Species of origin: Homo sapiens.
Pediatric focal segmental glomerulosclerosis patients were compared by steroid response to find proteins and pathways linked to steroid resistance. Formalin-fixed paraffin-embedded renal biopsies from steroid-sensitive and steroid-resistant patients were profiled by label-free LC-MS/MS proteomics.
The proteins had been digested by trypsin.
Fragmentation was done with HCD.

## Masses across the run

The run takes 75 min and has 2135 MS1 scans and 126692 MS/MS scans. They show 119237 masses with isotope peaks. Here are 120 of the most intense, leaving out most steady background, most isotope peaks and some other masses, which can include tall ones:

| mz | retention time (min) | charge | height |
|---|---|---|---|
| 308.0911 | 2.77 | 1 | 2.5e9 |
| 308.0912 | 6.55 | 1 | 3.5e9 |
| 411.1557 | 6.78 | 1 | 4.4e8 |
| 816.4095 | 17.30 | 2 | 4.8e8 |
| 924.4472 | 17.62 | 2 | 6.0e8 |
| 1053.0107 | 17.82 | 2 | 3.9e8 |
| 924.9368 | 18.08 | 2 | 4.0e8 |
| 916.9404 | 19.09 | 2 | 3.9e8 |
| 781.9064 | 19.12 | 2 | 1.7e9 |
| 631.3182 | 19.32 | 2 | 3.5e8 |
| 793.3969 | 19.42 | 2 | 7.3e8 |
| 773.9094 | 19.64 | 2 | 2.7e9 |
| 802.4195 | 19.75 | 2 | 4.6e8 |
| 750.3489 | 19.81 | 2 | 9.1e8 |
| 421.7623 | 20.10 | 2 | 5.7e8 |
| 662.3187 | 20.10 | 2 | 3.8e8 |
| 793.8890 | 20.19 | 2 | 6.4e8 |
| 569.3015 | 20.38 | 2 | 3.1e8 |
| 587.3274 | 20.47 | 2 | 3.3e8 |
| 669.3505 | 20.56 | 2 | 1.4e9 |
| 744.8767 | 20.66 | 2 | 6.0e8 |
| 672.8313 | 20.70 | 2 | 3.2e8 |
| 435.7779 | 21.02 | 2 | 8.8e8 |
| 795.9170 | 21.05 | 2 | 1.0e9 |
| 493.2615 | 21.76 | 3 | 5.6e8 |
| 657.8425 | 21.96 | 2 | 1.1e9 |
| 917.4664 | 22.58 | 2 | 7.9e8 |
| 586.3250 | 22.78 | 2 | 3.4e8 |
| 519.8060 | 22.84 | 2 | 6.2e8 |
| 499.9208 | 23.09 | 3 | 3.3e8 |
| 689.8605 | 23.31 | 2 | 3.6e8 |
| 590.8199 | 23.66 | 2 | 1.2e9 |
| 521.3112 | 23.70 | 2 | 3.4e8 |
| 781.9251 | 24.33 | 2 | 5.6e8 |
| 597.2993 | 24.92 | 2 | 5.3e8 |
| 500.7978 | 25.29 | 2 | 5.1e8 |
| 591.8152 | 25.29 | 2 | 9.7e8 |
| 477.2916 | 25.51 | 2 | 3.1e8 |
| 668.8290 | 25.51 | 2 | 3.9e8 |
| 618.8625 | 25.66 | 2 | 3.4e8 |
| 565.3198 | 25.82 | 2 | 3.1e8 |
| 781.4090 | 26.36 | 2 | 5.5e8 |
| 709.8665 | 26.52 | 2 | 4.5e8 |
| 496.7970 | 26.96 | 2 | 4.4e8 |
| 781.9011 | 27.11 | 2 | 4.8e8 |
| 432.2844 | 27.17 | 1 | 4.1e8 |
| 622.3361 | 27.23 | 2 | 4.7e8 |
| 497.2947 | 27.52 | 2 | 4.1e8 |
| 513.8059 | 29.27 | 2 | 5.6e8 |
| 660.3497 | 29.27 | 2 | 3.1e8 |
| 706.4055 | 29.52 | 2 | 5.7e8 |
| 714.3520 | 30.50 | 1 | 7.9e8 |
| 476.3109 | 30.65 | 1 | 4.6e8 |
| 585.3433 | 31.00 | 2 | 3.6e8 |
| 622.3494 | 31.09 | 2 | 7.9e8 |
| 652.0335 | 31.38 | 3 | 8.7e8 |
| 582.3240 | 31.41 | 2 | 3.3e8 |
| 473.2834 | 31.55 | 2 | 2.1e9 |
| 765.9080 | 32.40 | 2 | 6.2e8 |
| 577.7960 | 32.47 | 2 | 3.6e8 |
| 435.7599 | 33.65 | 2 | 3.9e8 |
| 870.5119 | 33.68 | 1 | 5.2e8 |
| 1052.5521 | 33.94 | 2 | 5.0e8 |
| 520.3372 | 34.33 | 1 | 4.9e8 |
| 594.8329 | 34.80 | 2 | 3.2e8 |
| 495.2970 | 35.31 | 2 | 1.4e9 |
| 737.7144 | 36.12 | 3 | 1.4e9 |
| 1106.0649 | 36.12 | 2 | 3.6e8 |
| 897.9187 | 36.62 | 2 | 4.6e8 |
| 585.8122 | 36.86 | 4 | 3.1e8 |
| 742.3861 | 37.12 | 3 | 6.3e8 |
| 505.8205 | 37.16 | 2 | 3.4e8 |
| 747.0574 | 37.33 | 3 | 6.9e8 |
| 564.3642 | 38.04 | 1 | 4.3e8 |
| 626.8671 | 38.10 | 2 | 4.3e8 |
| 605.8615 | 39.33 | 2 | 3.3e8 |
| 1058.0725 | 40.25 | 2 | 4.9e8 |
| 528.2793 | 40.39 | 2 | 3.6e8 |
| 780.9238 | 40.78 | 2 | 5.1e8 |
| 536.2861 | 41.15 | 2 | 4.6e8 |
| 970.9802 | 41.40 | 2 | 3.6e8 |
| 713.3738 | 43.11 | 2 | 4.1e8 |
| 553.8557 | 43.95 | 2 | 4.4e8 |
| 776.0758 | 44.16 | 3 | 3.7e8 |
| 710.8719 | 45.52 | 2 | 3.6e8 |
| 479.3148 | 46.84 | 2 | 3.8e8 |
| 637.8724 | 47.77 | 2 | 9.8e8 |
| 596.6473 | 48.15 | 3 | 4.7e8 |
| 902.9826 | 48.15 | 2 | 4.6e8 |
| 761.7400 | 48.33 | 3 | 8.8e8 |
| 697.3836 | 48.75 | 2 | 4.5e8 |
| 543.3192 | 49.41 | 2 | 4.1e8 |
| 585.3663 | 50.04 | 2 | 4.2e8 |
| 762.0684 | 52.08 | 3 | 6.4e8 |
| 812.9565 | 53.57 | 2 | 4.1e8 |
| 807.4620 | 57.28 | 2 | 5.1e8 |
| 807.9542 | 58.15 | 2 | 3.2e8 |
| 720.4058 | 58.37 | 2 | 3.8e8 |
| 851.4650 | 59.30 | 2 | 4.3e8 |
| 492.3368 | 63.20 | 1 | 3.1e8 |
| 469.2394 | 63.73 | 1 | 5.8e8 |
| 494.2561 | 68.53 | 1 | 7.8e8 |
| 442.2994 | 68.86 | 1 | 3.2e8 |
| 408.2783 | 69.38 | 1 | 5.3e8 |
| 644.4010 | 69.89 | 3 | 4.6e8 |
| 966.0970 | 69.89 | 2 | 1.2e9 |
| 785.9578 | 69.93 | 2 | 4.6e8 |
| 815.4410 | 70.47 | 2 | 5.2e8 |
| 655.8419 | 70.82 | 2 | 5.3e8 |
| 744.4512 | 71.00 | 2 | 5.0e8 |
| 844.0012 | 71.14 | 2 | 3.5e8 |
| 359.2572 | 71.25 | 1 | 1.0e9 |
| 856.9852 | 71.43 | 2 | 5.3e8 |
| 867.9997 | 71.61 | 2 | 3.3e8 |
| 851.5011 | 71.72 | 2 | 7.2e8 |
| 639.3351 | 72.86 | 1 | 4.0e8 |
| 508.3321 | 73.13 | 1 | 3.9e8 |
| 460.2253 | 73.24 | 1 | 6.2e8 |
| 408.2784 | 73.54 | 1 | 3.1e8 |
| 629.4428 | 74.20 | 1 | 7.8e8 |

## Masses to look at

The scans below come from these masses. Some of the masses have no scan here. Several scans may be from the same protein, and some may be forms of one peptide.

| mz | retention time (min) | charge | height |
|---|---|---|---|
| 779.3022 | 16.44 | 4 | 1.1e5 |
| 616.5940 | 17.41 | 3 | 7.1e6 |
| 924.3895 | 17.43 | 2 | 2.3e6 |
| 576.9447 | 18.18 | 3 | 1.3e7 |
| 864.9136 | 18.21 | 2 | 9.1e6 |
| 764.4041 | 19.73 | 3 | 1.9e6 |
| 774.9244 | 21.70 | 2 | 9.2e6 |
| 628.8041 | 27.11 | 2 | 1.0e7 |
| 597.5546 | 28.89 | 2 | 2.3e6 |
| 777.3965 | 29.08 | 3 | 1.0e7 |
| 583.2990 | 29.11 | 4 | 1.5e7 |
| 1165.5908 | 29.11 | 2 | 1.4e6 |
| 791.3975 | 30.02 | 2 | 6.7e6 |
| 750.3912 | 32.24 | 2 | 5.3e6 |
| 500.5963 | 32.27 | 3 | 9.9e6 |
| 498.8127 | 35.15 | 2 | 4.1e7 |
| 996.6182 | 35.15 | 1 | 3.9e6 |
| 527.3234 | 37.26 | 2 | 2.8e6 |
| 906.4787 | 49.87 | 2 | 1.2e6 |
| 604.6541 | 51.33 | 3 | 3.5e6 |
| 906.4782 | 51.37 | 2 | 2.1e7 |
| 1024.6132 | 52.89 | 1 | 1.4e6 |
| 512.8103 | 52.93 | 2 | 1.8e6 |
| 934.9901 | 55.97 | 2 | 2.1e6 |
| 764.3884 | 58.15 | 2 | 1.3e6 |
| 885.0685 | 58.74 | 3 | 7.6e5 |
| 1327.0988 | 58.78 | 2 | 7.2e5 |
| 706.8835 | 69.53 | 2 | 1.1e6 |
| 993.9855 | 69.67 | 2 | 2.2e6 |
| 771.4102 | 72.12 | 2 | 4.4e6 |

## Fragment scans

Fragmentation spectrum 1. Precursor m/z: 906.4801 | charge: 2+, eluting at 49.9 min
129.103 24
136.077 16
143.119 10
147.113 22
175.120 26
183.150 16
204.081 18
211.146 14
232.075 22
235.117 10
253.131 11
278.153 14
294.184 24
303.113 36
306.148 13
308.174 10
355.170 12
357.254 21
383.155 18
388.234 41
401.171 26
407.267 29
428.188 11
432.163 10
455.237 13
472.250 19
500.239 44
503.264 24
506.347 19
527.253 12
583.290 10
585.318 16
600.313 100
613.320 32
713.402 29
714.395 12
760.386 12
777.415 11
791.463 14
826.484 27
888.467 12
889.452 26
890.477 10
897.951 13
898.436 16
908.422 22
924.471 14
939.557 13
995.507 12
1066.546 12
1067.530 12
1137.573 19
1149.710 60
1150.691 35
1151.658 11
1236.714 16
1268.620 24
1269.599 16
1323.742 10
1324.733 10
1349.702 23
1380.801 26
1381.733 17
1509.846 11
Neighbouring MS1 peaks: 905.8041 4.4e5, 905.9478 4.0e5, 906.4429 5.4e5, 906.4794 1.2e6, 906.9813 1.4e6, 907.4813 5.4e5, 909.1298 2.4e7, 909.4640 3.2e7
Proposed peptides:
- C[+57.0215]AAEGSSPLLLLPDNVR: 0.99
Source protein: Low-density lipoprotein receptor-related protein 2 (LRP2, P98164)
Annotation:
ion	m/z
y1	175.120
y3	388.234
y4	503.264
y5	600.313
y6	713.402
y7	826.484
y8	939.557
y10	1149.710
y11	1236.714
y12	1323.742
y13	1380.801
y14	1509.846
b2	232.075
b3	303.113
b4	432.163
y5-NH3	583.290
a2	204.081
p-NH3++	897.951

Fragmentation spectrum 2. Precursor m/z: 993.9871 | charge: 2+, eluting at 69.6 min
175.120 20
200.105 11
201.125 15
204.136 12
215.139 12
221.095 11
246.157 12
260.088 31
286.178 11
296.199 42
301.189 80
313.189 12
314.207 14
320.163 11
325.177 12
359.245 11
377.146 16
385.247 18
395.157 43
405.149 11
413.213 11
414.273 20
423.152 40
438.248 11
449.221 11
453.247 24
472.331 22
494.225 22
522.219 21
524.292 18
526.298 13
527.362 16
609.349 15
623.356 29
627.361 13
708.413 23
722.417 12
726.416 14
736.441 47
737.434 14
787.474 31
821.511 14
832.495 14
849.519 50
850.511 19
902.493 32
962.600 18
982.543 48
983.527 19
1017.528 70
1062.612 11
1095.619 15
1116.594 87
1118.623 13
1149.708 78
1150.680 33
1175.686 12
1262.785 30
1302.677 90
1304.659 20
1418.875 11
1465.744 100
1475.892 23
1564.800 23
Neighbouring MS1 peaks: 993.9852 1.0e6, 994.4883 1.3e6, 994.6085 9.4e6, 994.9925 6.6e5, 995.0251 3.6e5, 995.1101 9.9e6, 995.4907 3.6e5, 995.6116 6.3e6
Proposed peptides:
- SDGYVYWVDDSLDIIAR: 0.99
Source protein: Low-density lipoprotein receptor-related protein 2 (LRP2, P98164)
Annotation:
ion	m/z
y1	175.120
y2	246.157
y3	359.245
y4	472.331
y7	787.474
y8	902.493
y9	1017.528
y10	1116.594
y11	1302.677
y12	1465.744
y13	1564.800
b3	260.088
b4	423.152
b5	522.219
b4-H2O	405.149
a4	395.157
a5	494.225
int GYV	320.163
int VYW	449.221

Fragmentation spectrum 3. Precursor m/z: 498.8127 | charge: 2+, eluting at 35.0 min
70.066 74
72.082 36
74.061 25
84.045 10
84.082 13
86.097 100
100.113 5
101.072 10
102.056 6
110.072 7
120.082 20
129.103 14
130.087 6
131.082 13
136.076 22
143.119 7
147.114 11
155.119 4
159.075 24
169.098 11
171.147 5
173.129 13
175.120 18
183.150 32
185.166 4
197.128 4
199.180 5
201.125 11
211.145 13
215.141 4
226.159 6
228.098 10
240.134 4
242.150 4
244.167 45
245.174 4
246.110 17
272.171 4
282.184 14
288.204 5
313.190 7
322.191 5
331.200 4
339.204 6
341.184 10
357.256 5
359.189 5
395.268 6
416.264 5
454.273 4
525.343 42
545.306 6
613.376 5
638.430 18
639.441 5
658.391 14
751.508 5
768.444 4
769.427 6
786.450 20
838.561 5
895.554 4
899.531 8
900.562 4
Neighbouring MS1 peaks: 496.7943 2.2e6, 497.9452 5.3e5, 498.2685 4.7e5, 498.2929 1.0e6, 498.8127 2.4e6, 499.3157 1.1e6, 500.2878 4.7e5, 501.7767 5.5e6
Proposed peptides:
- TGSLLPALPK: 0.99
Source protein: Low-density lipoprotein receptor-related protein 2 (LRP2, P98164)
Annotation:
ion	m/z
y1	147.114
y2	244.167
y3	357.256
y5	525.343
y6	638.430
y7	751.508
y9	895.554
b2	159.075
b3	246.110
b4	359.189
y1-H2O	129.103
y1-NH3	130.087
y2-H2O	226.159
b3-H2O	228.098
b4-H2O	341.184
b5-H2O	454.273
a1	74.061
a2	131.082
a4	331.200
int PA	169.098
int SL-CO	173.129
int LP-CO	183.150
int SL	201.125
int LP	211.145
int LPA	282.184
int LLPA	395.268
imm P	70.066
imm K-NH3	84.082
imm L/I	86.097

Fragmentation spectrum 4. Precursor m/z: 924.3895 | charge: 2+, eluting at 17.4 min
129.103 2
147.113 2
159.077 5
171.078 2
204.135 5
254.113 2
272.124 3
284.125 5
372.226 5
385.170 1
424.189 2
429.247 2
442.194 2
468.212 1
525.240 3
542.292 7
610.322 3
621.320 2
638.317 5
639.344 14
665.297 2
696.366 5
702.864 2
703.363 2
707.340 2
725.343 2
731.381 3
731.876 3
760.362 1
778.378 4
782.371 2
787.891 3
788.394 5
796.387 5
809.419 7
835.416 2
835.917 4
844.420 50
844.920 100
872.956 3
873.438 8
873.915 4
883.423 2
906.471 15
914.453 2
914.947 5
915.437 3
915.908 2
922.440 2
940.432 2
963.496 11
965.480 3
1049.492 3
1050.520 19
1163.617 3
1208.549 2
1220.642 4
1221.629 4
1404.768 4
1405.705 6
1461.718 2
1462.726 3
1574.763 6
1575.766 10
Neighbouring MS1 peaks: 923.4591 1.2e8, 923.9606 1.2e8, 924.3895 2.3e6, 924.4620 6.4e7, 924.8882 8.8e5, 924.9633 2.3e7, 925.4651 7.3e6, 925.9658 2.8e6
Proposed peptides:
- LC[+57.0215]NHLDDC[+57.0215]LDNSDEK: 0.60
Source protein: Low-density lipoprotein receptor-related protein 2 (LRP2, P98164), if the peptide is right
Annotation:
ion	m/z
y1	147.113
b5	638.317
y1-H2O	129.103

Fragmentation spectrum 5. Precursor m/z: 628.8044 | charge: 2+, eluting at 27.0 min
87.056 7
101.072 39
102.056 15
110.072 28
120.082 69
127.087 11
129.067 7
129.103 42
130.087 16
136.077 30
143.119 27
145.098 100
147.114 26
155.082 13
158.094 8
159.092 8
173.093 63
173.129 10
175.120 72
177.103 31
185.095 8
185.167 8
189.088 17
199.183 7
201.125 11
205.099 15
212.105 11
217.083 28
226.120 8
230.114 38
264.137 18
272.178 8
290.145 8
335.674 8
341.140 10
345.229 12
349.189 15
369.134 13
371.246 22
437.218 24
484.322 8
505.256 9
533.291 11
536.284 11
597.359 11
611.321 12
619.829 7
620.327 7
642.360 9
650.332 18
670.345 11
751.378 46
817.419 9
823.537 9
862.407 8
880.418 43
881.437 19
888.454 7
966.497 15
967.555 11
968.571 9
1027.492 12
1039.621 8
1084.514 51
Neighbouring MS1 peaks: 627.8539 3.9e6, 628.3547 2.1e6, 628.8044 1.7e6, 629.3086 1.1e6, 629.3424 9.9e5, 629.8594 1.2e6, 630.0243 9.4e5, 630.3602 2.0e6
Proposed peptides:
- TAGFETNVFDR: 0.99
Source protein: Low-density lipoprotein receptor-related protein 2 (LRP2, P98164)
Annotation:
ion	m/z
y1	175.120
y2	290.145
y3	437.218
y4	536.284
y5	650.332
y6	751.378
y7	880.418
y8	1027.492
y9	1084.514
b2	173.093
b3	230.114
y1-NH3	158.094
y7-H2O	862.407
b2-H2O	155.082
b3-H2O	212.105
a2	145.098
int AG-CO	101.072
int AG	129.067
int GF-CO	177.103
int GF	205.099
imm N	87.056
imm E	102.056
imm F	120.082

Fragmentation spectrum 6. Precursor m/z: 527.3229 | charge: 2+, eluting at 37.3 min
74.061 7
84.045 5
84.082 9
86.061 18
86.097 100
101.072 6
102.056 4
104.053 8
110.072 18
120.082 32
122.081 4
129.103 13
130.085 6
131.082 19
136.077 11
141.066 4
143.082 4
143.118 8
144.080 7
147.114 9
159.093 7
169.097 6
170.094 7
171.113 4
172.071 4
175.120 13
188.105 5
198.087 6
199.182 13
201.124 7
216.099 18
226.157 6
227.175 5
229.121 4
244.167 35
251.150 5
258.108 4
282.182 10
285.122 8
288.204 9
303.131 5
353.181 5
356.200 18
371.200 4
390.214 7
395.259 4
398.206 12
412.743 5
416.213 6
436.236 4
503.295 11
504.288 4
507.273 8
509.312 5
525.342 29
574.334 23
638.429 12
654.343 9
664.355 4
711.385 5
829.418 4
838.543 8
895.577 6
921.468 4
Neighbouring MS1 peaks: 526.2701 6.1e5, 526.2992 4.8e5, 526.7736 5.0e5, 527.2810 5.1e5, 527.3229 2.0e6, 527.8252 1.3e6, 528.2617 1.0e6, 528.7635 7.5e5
Against scan 3, the neutral mass is about 57.02 Da heavier. The peaks in common include that scan's y1, y2, y5 and y6. Shifted by that mass: that scan's b2 to 216.099, b3 to 303.131, b4 to 416.213.
Proposed peptides:
- [+57.0215]-TGSLLPALPK: 0.85
Source protein: Low-density lipoprotein receptor-related protein 2 (LRP2, P98164)
Annotation:
ion	m/z
y1	147.114
y2	244.167
y5	525.342
y6	638.429
y8	838.543
y9	895.577
b2	216.099
b3	303.131
b4	416.213
y1-H2O	129.103
y1-NH3	130.085
y2-H2O	226.157
b2-H2O	198.087
b3-H2O	285.122
b4-H2O	398.206
a1	131.082
a2	188.105
int PA	169.097
int LL-CO	199.182
int SL	201.124
int LL	227.175
int LPA	282.182
imm T	74.061
imm K-NH3	84.082
imm L/I	86.097

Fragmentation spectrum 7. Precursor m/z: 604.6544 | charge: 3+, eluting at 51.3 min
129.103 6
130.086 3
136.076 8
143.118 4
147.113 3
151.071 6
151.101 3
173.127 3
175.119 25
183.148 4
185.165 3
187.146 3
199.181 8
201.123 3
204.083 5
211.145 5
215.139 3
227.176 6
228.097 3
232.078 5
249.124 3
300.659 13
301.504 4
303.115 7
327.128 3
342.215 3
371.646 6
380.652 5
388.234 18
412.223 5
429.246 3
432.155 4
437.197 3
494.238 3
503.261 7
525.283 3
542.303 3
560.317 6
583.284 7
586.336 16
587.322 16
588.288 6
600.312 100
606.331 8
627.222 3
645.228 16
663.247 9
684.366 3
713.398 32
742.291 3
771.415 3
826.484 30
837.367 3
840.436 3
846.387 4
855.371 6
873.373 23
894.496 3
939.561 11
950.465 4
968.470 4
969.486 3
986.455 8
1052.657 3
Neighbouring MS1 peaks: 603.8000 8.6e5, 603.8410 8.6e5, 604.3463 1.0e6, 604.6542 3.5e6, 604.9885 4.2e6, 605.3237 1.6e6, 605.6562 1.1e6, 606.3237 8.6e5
Same neutral mass as scan 1, in a different charge state. The peaks in common include scan 1's b4, y1, y3, y4, y5, y6, y7 and y8.
Proposed peptides:
- C[+57.0215]AAEGSSPLLLLPDNVR: 0.99
Source protein: Low-density lipoprotein receptor-related protein 2 (LRP2, P98164)
Annotation:
ion	m/z
y1	175.119
y3	388.234
y4	503.261
y5	600.312
y5++	300.659
y6	713.398
y7	826.484
y8	939.561
y9	1052.657
b2	232.078
b3	303.115
b4	432.155
b7	663.247
b9	873.373
b10	986.455
y5-NH3	583.284
b7-H2O	645.228
b8-H2O	742.291
b9-H2O	855.371
b10-H2O	968.470
a2	204.083
int PL-CO	183.148
int LL-CO	199.181
int PL	211.145
int LL	227.176

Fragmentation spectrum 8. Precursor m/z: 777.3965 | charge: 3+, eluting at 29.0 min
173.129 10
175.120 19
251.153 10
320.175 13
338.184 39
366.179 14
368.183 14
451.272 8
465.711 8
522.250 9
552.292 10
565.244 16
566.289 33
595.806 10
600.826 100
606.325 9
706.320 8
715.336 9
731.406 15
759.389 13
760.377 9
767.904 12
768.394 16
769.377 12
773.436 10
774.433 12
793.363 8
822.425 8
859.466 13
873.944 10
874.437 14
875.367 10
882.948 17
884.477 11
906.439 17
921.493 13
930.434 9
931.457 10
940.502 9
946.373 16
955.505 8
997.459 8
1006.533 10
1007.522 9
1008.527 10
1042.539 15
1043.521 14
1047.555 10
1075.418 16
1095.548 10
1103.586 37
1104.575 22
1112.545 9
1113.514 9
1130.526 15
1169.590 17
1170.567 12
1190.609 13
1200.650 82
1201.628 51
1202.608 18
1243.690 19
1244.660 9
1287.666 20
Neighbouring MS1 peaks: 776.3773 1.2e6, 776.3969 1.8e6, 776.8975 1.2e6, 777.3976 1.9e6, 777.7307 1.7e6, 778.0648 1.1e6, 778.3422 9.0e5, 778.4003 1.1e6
Proposed peptides:
- SLHLDPENHSPPFQTINVER: 0.99
Source protein: Low-density lipoprotein receptor-related protein 2 (LRP2, P98164)
Annotation:
ion	m/z
y1	175.120
y6	731.406
y7	859.466
y8	1006.533
y9	1103.586
y9++	552.292
y10	1200.650
y10++	600.826
y11	1287.666
y15++	882.948
b3	338.184
b4	451.272
b5	566.289
b8	906.439
b9++	522.250
b10	1130.526
y15-H2O++	873.944
y15-NH3++	874.437
y16-H2O++	931.457
b3-H2O	320.175
b10-NH3	1113.514
a2	173.129
int LH	251.153
int HLD	366.179

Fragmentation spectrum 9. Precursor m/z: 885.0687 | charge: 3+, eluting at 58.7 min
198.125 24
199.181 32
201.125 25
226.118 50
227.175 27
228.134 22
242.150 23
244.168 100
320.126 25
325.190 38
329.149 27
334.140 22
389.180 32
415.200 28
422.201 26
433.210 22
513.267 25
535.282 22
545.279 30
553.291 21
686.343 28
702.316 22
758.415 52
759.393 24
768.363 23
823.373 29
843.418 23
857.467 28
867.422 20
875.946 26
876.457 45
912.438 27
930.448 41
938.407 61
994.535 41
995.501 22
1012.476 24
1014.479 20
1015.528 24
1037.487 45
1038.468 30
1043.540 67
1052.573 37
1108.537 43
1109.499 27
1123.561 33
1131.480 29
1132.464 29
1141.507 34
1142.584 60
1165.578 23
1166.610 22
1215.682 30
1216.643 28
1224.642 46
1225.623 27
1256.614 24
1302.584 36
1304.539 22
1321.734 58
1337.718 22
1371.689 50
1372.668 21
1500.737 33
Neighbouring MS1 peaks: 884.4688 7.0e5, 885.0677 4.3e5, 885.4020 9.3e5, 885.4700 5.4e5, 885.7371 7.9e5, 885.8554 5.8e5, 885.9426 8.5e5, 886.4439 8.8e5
Proposed peptides:
- FSEYLQDEEYIQAVDYDWDPK: 0.90
Source protein: Low-density lipoprotein receptor-related protein 2 (LRP2, P98164)
Annotation:
ion	m/z
y2	244.168
y4	545.279
y6	823.373
y7	938.407
y8	1037.487
b6	768.363
b10	1304.539

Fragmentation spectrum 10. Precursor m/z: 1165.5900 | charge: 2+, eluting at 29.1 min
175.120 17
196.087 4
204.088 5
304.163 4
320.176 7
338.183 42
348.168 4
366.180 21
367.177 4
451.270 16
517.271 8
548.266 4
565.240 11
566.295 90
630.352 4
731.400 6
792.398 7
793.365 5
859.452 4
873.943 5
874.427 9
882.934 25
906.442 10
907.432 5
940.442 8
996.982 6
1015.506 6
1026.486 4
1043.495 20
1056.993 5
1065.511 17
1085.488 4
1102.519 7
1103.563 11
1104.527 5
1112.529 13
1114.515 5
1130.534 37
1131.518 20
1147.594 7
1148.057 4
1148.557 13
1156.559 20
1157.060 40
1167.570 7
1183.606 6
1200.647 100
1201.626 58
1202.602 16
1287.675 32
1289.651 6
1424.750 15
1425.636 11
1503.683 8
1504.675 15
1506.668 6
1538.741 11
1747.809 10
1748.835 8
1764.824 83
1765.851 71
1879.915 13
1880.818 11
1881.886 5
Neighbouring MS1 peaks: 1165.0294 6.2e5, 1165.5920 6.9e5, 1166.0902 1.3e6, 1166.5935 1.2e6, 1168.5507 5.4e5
Same neutral mass as scan 8, at another charge and at about the same time. Recurring here: that scan's b10, y1, y6, y7, y9, y10, y11 and y15++.
Proposed peptides:
- SLHLDPENHSPPFQTINVER: 0.99
Source protein: Low-density lipoprotein receptor-related protein 2 (LRP2, P98164)
Annotation:
ion	m/z
y1	175.120
y2	304.163
y4	517.271
y5	630.352
y6	731.400
y7	859.452
y9	1103.563
y10	1200.647
y11	1287.675
y12	1424.750
y13	1538.741
y15++	882.934
y16	1879.915
y16++	940.442
y17++	996.982
y18++	1065.511
b3	338.183
b4	451.270
b5	566.295
b7	792.398
b8	906.442
b9	1043.495
b10	1130.534
b16++	907.432
y10-NH3	1183.606
y15-NH3	1747.809
y15-H2O++	873.943
y15-NH3++	874.427
y18-NH3++	1056.993
b3-H2O	320.176
b10-H2O	1112.529
a9	1015.506
p-H2O++	1156.559
p-NH3++	1157.060
int HLD	366.180
int PENHS	565.240

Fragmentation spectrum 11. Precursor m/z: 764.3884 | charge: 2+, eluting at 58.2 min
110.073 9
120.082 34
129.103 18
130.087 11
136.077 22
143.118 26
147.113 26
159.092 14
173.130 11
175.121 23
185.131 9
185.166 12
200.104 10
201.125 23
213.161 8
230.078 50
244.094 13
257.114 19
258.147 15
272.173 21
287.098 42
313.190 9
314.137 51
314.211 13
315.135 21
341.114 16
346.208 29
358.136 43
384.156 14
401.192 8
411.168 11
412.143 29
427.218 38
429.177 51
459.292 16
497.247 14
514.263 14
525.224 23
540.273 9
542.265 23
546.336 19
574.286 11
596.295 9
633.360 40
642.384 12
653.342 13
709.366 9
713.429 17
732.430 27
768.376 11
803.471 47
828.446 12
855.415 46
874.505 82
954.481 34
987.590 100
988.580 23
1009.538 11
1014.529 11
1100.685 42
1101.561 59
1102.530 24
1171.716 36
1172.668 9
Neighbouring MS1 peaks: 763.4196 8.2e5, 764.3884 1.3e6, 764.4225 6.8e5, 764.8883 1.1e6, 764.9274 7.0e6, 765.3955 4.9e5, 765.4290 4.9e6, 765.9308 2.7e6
Proposed peptides:
- [+27.9949]-LDGLFVSDLNGGHR: 0.85
Source protein: Low-density lipoprotein receptor-related protein 2 (LRP2, P98164)
Annotation:
ion	m/z
y1	175.121
y5	540.273
y6	653.342
y7	768.376
y8	855.415
y9	954.481
y10	1101.561
b2	257.114
b3	314.137
b4	427.218
b5	574.286
b10	1102.530
y10-H2O++	542.265
imm H	110.073
imm F	120.082

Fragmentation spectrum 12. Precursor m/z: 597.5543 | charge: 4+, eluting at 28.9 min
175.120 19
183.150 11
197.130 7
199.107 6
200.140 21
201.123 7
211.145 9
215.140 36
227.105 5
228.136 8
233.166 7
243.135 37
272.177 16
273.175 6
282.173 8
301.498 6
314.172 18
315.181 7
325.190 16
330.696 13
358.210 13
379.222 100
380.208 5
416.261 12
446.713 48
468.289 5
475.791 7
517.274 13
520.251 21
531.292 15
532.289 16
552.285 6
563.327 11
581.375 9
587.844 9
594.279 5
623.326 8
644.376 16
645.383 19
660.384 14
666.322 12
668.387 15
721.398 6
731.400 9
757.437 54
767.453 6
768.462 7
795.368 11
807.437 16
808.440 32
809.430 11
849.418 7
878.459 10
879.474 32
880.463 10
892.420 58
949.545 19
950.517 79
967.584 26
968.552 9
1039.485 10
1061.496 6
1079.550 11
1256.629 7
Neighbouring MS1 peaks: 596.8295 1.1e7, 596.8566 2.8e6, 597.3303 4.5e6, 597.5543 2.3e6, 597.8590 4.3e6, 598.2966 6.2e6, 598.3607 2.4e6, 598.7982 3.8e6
Proposed peptides:
- SLH[+57.0215]LDPENHSPPFQTINVER: 0.25
- [+57.0215]-SLHLDPENHSPPFQTINVER: 0.10
Source protein: Low-density lipoprotein receptor-related protein 2 (LRP2, P98164), if the peptide is right
Annotation under the best match:
ion	m/z
y1	175.120
y4	517.274
y6	731.400
y9++	552.285
b2	201.123
b5	623.326
b7	849.418
b10++	594.279

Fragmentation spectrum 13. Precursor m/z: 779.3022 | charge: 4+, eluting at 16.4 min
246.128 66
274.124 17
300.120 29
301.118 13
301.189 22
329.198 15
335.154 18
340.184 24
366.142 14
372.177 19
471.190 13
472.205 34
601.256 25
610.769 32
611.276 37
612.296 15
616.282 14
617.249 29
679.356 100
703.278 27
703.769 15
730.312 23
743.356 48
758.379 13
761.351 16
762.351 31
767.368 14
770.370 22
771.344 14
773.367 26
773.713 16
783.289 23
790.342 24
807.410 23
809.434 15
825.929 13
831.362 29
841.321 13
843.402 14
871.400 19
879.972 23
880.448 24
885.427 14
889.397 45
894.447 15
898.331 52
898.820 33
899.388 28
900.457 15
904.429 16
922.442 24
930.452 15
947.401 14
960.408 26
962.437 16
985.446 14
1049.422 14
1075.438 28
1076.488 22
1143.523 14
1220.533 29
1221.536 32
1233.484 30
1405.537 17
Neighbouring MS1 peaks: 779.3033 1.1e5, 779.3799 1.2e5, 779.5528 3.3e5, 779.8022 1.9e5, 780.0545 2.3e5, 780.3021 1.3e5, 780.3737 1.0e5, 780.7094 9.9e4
Proposed peptides:
- C[+57.0215]IYSHEVC[+57.0215]NGVDDC[+57.0215]GDGTDETEEHC[+57.0215]R: 0.90
Source protein: Low-density lipoprotein receptor-related protein 2 (LRP2, P98164)
Annotation:
ion	m/z
y2	335.154
y3	472.205
y4	601.256
y5	730.312
y6	831.362
y7	960.408
y8	1075.438
y10	1233.484
y10++	617.249
y12	1405.537
y12++	703.278
y13++	783.289
y15++	898.331
b2	274.124
b7	889.397
b8	1049.422
a2	246.128

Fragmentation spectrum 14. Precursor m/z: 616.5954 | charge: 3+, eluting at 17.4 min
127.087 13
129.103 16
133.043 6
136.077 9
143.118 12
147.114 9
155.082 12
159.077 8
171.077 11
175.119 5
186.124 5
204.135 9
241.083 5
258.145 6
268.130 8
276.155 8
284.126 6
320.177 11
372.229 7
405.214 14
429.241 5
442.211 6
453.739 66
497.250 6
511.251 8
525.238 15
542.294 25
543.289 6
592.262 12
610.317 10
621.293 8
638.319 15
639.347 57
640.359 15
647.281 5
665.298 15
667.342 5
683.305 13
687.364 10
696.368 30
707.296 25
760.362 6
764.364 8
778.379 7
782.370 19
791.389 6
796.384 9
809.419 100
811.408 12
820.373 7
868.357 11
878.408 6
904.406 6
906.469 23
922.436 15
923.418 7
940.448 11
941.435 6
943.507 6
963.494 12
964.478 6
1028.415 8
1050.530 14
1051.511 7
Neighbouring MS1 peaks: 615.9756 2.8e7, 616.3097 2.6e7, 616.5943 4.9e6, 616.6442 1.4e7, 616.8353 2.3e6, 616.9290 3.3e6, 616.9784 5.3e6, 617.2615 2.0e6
Proposed peptides:
- LC[+57.0215]NHLDDC[+57.0215]LDNSDEK: 0.90
Source protein: Low-density lipoprotein receptor-related protein 2 (LRP2, P98164)
Annotation:
ion	m/z
y1	147.114
y2	276.155
y5	592.262
y6	707.296
y7	820.373
b5	638.319
b7	868.357
b8	1028.415
y1-H2O	129.103
y2-H2O	258.145
b5-NH3	621.293
a5	610.317
imm C(cam)	133.043

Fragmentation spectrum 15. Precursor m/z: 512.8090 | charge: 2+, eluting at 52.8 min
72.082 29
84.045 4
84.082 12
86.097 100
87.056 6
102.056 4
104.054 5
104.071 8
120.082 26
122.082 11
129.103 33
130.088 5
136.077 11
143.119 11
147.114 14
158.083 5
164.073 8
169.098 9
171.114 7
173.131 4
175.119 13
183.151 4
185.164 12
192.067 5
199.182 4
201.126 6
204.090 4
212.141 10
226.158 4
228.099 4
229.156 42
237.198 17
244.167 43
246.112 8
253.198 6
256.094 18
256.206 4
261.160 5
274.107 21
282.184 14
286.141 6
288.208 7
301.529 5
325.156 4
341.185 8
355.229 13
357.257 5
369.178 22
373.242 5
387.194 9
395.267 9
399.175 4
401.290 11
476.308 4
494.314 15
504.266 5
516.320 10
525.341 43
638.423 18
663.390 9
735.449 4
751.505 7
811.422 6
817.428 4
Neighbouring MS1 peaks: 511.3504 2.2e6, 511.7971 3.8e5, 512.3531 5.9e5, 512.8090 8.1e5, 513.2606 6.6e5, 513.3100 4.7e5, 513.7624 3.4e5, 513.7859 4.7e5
Compared with scan 3, the neutral mass is about 27.99 Da heavier. Recurring here: scan 3's y1, y2, y3, y5, y6 and y7. Shifted by that mass: that scan's b3 to 274.107.
Proposed peptides:
- [+27.9949]-TGSLLPALPK: 0.85
Source protein: Low-density lipoprotein receptor-related protein 2 (LRP2, P98164)
Annotation:
ion	m/z
y1	147.114
y2	244.167
y3	357.257
y5	525.341
y6	638.423
y7	751.505
b3	274.107
b4	387.194
y1-H2O	129.103
y1-NH3	130.088
y2-H2O	226.158
b3-H2O	256.094
b4-H2O	369.178
a1	102.056
a3	246.112
int LPA	282.184
int LLPA	395.267
imm K-NH3	84.082
imm L/I	86.097

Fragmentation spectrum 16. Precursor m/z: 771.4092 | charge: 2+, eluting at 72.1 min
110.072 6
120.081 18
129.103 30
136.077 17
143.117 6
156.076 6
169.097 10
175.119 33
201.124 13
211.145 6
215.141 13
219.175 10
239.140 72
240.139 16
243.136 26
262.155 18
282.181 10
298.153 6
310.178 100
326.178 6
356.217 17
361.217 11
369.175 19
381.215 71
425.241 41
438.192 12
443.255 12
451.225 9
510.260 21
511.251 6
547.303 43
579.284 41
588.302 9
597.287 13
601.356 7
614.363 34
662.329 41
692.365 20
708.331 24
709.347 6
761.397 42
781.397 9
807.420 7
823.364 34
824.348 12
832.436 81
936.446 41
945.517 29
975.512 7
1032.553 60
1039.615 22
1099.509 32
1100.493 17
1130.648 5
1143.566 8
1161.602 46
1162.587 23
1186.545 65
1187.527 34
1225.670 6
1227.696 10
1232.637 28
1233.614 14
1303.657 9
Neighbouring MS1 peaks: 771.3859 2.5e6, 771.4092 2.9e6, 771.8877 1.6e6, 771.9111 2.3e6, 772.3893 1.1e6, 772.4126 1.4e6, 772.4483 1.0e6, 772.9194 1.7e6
Proposed peptides:
- [+27.9949]-LPAAESLAVDWVSR: 0.90
Source protein: Low-density lipoprotein receptor-related protein 2 (LRP2, P98164)
Annotation:
ion	m/z
y1	175.119
y2	262.155
y3	361.217
y4	547.303
y5	662.329
y6	761.397
y7	832.436
y8	945.517
y9	1032.553
y10	1161.602
y11	1232.637
y12	1303.657
b2	239.140
b3	310.178
b4	381.215
b5	510.260
b6	597.287
b6-H2O	579.284
b7-H2O	692.365
a2	211.145
a3	282.181
int PA	169.097
int SL	201.124

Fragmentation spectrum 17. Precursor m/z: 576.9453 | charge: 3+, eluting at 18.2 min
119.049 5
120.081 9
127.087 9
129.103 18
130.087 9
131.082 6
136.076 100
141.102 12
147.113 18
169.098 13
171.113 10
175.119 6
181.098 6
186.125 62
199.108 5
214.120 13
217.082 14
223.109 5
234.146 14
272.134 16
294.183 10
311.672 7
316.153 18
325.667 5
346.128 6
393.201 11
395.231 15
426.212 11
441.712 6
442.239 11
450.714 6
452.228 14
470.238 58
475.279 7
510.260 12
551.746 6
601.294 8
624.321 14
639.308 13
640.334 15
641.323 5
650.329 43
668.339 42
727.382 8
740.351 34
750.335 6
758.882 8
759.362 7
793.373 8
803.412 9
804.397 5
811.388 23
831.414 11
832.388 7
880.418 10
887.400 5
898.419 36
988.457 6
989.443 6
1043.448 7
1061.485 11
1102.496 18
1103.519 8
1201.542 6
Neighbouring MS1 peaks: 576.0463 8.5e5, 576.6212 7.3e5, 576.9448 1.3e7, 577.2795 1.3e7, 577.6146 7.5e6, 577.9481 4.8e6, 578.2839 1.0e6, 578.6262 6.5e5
Proposed peptides:
- RDPTPTYSATEDTFK: 0.99
Source protein: Low-density lipoprotein receptor-related protein 2 (LRP2, P98164)
Annotation:
ion	m/z
y1	147.113
y2	294.183
y3	395.231
y4	510.260
y5	639.308
y6	740.351
y7	811.388
y8	898.419
y9	1061.485
b2	272.134
b4	470.238
b6	668.339
y1-H2O	129.103
y1-NH3	130.087
y7-H2O	793.373
y8-H2O	880.418
b4-H2O	452.228
b6-H2O	650.329
b6-H2O++	325.667
b8-H2O++	450.714
int PT-CO	171.113
int PT-H2O	181.098
int PT	199.108
int DT	217.082
int TED	346.128
imm F	120.081
imm Y	136.076

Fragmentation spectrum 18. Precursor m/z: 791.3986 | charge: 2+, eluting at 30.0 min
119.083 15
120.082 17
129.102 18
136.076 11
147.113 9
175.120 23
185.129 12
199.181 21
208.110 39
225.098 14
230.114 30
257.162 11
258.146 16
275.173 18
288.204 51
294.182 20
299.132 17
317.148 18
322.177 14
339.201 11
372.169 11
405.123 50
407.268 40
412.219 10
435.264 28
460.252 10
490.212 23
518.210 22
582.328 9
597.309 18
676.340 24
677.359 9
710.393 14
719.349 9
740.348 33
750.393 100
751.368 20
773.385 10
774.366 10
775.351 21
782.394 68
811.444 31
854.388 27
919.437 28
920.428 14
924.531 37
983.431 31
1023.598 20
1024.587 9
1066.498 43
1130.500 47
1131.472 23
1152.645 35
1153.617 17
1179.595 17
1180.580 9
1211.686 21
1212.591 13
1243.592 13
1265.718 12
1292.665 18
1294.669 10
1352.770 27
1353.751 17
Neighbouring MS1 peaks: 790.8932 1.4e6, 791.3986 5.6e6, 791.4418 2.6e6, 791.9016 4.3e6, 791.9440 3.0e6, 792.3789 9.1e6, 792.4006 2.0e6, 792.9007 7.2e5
Proposed peptides:
- QPIIFENPM[+15.9949]YSAR: 0.99
Source protein: Low-density lipoprotein receptor-related protein 2 (LRP2, P98164)
Annotation:
ion	m/z
y1	175.120
y6	740.348
y7	854.388
y8	983.431
y9	1130.500
y10	1243.592
b3	339.201
y8-CH4SO	919.437
y9-CH4SO	1066.498
y11-CH4SO	1292.665
b2-H2O	208.110
b3-NH3	322.177
b4-NH3	435.264
b5-NH3	582.328
b6-H2O	710.393
p-H2O++	782.394
imm F	120.082
imm Y	136.076

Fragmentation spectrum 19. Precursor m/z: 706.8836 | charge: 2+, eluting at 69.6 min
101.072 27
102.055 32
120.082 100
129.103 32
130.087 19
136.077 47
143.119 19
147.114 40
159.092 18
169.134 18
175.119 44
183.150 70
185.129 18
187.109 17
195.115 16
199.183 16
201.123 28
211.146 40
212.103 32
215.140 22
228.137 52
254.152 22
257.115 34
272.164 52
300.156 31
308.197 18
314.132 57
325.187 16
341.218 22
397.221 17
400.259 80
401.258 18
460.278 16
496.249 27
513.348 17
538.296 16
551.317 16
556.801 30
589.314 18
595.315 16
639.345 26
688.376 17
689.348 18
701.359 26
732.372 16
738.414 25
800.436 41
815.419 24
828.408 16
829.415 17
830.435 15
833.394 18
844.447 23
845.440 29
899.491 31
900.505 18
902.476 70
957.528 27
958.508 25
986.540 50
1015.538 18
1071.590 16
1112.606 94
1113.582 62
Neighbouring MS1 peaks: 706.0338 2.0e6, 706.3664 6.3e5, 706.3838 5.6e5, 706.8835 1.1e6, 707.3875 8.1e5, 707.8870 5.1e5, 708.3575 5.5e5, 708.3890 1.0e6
Proposed peptides:
- [+27.9949]-DIGLSVVYYTVR: 0.80
Source protein: Low-density lipoprotein receptor-related protein 2 (LRP2, P98164), if the peptide is right
Annotation:
ion	m/z
y1	175.119
y4	538.296
y5	701.359
y6	800.436
y7	899.491
y8	986.540
b2	257.115
b3	314.132
b5-H2O	496.249
b6-H2O	595.315
imm Y	136.077

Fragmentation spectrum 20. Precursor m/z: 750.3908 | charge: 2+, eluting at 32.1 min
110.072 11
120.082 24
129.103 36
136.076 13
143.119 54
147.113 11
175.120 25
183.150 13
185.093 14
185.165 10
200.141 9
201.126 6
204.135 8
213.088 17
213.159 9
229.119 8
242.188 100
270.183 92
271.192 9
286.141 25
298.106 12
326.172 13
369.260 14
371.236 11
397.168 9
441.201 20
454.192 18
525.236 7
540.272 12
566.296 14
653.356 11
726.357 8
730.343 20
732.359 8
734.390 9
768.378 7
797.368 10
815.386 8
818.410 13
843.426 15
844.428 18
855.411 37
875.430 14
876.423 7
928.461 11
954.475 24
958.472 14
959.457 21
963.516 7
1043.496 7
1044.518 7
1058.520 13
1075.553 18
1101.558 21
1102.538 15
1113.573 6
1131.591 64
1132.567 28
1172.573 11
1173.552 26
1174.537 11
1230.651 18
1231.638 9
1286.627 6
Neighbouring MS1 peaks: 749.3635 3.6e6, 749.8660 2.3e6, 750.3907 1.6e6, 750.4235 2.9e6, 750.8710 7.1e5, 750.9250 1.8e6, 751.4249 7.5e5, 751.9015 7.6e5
Compared with scan 11, this peptide measures about 28.00 Da lighter. Recurring here: scan 11's y1, y6, y7, y8, y9 and y10. Moved by the same mass: scan 11's b2 to 229.119, b3 to 286.141.
Proposed peptides:
- LDGLFVSDLNGGHR: 0.99
Source protein: Low-density lipoprotein receptor-related protein 2 (LRP2, P98164)
Annotation:
ion	m/z
y1	175.120
y6	653.356
y7	768.378
y8	855.411
y9	954.475
y10	1101.558
b2	229.119
b3	286.141
b11-H2O	1113.573
a2	201.126
imm H	110.072
imm F	120.082

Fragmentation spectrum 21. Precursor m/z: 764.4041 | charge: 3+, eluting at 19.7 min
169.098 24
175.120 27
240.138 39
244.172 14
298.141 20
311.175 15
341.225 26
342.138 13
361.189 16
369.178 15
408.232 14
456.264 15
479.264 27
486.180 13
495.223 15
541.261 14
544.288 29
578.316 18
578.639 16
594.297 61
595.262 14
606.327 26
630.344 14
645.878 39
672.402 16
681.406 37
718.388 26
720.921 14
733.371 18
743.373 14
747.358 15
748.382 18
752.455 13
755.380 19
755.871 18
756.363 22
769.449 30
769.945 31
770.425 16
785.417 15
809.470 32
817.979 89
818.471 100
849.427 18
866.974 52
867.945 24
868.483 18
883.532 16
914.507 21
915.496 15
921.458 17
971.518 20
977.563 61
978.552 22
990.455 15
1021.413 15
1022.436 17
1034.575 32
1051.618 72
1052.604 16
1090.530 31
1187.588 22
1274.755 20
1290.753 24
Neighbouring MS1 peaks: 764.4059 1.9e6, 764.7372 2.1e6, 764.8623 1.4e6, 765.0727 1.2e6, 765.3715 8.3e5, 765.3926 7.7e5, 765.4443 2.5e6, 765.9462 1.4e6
Proposed peptides:
- ESVAATPPPS[+79.9663]PSLPAKPKPPSR: 0.80
Source protein: Low-density lipoprotein receptor-related protein 2 (LRP2, P98164), if the peptide is right
Annotation:
ion	m/z
y1	175.120
y4	456.264
y6	681.406
y12	1274.755
y16++	866.974
y13-H3PO4++	672.402
y14-H3PO4++	720.921
y15-H3PO4++	769.449
y16-H3PO4++	817.979
y17-H3PO4++	868.483
b3-H2O	298.141
b4-H2O	369.178
b6-H2O	541.261
y15-H3PO4++ isotope	769.945

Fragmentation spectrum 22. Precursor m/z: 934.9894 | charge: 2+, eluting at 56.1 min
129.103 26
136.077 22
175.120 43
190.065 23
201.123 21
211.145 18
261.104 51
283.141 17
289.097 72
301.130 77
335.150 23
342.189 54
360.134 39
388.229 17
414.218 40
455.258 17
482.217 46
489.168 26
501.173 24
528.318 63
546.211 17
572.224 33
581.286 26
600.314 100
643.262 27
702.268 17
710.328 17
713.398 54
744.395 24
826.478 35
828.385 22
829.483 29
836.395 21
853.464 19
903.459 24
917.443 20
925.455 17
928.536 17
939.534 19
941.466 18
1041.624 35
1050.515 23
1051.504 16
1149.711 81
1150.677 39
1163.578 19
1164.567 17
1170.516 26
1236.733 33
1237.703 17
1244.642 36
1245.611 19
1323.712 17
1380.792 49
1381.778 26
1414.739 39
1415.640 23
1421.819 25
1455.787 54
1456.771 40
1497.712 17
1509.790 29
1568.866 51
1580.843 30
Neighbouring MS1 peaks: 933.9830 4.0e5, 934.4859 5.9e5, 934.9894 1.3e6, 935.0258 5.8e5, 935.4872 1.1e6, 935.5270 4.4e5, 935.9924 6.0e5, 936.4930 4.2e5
Relative to scan 1, this peptide measures about 57.02 Da heavier. The peaks in common include that scan's y1, y3, y5, y6, y7, y10, y11 and y13. Shifted by that mass: that scan's b2 to 289.097, b3 to 360.134.
Proposed peptides:
- [+57.0215]-C[+57.0215]AAEGSSPLLLLPDNVR: 0.70
Source protein: Low-density lipoprotein receptor-related protein 2 (LRP2, P98164), if the peptide is right
Annotation:
ion	m/z
y1	175.120
y3	388.229
y5	600.314
y6	713.398
y7	826.478
y10	1149.711
y11	1236.733
y13	1380.792
y15	1580.843
b2	289.097
b3	360.134
b4	489.168
a1	190.065
a2	261.104

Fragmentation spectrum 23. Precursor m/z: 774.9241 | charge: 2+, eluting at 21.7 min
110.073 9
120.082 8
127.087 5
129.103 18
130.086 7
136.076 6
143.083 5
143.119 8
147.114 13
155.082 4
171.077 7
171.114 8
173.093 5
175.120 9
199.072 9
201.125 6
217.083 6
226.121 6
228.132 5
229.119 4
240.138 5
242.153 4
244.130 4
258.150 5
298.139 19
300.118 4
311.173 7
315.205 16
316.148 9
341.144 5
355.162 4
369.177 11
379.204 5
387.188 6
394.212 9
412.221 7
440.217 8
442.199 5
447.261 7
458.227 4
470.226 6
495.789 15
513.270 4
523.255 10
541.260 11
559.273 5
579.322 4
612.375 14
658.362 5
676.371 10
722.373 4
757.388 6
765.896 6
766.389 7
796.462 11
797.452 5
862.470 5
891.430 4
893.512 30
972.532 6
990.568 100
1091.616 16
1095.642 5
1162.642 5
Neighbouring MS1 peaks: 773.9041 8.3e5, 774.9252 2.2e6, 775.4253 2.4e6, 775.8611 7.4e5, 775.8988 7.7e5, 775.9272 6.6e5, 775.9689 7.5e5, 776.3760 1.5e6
Proposed peptides:
- ESVAATPPPSPSLPAK: 0.99
Source protein: Low-density lipoprotein receptor-related protein 2 (LRP2, P98164)
Annotation:
ion	m/z
y1	147.114
y3	315.205
y6	612.375
y8	796.462
y9	893.512
y9++	447.261
y10	990.568
y10++	495.789
y11	1091.616
y12	1162.642
b2	217.083
b3	316.148
b4	387.188
b5	458.227
b6	559.273
y1-H2O	129.103
y1-NH3	130.086
y2-NH3	201.125
y14-NH3++	658.362
b2-H2O	199.072
b3-H2O	298.139
b4-H2O	369.177
b5-H2O	440.217
b6-H2O	541.260
int AA	143.083
int VA-CO	143.119
int AT-H2O	155.082
int VA	171.114
int AT	173.093
int AAT-H2O	226.121
int VAA	242.153
int AAT	244.130

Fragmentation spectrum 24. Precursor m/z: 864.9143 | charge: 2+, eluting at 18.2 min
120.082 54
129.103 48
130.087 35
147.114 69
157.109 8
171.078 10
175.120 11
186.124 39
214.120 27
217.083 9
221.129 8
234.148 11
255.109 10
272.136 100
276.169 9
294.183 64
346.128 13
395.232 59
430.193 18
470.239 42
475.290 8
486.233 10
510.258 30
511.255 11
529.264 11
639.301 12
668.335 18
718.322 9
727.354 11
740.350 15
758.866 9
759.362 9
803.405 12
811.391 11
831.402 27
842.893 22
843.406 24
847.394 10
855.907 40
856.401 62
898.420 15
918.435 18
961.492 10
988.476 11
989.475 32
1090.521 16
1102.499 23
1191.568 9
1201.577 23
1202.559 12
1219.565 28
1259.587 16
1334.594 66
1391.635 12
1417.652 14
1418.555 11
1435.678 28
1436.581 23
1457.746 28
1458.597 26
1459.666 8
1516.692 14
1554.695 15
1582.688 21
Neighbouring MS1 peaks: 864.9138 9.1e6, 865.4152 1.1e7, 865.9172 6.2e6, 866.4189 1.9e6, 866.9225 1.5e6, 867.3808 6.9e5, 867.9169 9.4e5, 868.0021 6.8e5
The same neutral mass as scan 17, in a different charge state and at about the same time. Shared peaks include scan 17's y1, y2, y3, y4, y5, y6, y7 and y8.
Proposed peptides:
- RDPTPTYSATEDTFK: 0.99
Source protein: Low-density lipoprotein receptor-related protein 2 (LRP2, P98164)
Annotation:
ion	m/z
y1	147.114
y2	294.183
y3	395.232
y4	510.258
y5	639.301
y6	740.350
y7	811.391
y8	898.420
y11	1259.587
b2	272.136
b4	470.239
b6	668.335
b7	831.402
b8	918.435
b9	989.475
b10	1090.521
b11	1219.565
b12	1334.594
b13++	718.322
y1-H2O	129.103
y1-NH3	130.087
y14-H2O	1554.695
b2-NH3	255.109
b9-H2O++	486.233
a7	803.405
a11	1191.568
p-H2O++	855.907
p-NH3++	856.401
int DT	217.083
int TED	346.128
imm F	120.082

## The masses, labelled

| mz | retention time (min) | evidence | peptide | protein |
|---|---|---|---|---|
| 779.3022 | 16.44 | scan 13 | C[+57.0215]IYSHEVC[+57.0215]NGVDDC[+57.0215]GDGTDETEEHC[+57.0215]R | LRP2 |
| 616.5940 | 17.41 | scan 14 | LC[+57.0215]NHLDDC[+57.0215]LDNSDEK | LRP2 |
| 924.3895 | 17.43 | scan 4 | LC[+57.0215]NHLDDC[+57.0215]LDNSDEK (uncertain) | LRP2, if the peptide is right |
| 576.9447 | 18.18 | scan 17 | RDPTPTYSATEDTFK | LRP2 |
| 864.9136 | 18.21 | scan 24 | RDPTPTYSATEDTFK | LRP2 |
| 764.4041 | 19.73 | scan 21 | ESVAATPPPS[+79.9663]PSLPAKPKPPSR (uncertain) | LRP2, if the peptide is right |
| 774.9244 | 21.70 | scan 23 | ESVAATPPPSPSLPAK | LRP2 |
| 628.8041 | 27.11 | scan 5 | TAGFETNVFDR | LRP2 |
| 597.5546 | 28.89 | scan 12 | SLH[+57.0215]LDPENHSPPFQTINVER (only a guess) | LRP2, if the peptide is right |
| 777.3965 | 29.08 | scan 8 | SLHLDPENHSPPFQTINVER | LRP2 |
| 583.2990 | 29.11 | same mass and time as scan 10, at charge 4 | SLHLDPENHSPPFQTINVER | LRP2 |
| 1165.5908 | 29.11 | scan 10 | SLHLDPENHSPPFQTINVER | LRP2 |
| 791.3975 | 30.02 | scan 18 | QPIIFENPM[+15.9949]YSAR | LRP2 |
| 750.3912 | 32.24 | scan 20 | LDGLFVSDLNGGHR | LRP2 |
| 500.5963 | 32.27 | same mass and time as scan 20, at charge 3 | LDGLFVSDLNGGHR | LRP2 |
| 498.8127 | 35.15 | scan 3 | TGSLLPALPK | LRP2 |
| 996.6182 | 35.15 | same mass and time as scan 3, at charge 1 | TGSLLPALPK | LRP2 |
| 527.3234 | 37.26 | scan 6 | [+57.0215]-TGSLLPALPK | LRP2 |
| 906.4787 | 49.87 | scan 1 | C[+57.0215]AAEGSSPLLLLPDNVR | LRP2 |
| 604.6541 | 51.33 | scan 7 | C[+57.0215]AAEGSSPLLLLPDNVR | LRP2 |
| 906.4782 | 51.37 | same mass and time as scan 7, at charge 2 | C[+57.0215]AAEGSSPLLLLPDNVR | LRP2 |
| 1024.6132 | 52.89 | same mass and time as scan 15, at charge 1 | [+27.9949]-TGSLLPALPK | LRP2 |
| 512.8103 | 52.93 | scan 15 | [+27.9949]-TGSLLPALPK | LRP2 |
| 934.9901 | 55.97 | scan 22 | [+57.0215]-C[+57.0215]AAEGSSPLLLLPDNVR (uncertain) | LRP2, if the peptide is right |
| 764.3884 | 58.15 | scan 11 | [+27.9949]-LDGLFVSDLNGGHR | LRP2 |
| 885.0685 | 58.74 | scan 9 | FSEYLQDEEYIQAVDYDWDPK | LRP2 |
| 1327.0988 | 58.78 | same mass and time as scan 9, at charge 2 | FSEYLQDEEYIQAVDYDWDPK | LRP2 |
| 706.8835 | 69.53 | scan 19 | [+27.9949]-DIGLSVVYYTVR (uncertain) | LRP2, if the peptide is right |
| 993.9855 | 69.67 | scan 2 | SDGYVYWVDDSLDIIAR | LRP2 |
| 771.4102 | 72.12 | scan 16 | [+27.9949]-LPAAESLAVDWVSR | LRP2 |

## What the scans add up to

- Scans 1, 2, 3, 5, 6, 7, 8, 9, 10, 11, 13, 14, 15, 16, 17, 18, 20, 23 and 24: 13 peptides of Low-density lipoprotein receptor-related protein 2 (LRP2, P98164). These scans cover residues 2244-2260, 2400-2419, 3093-3107, 3269-3282, 3291-3304, 3896-3921, 3992-4002, 4047-4063, 4074-4094, 4451-4460, 4517-4529, 4607-4622 and 4629-4643 of its 4655 residues. Scans 4, 12, 19, 21 and 22 may belong here too.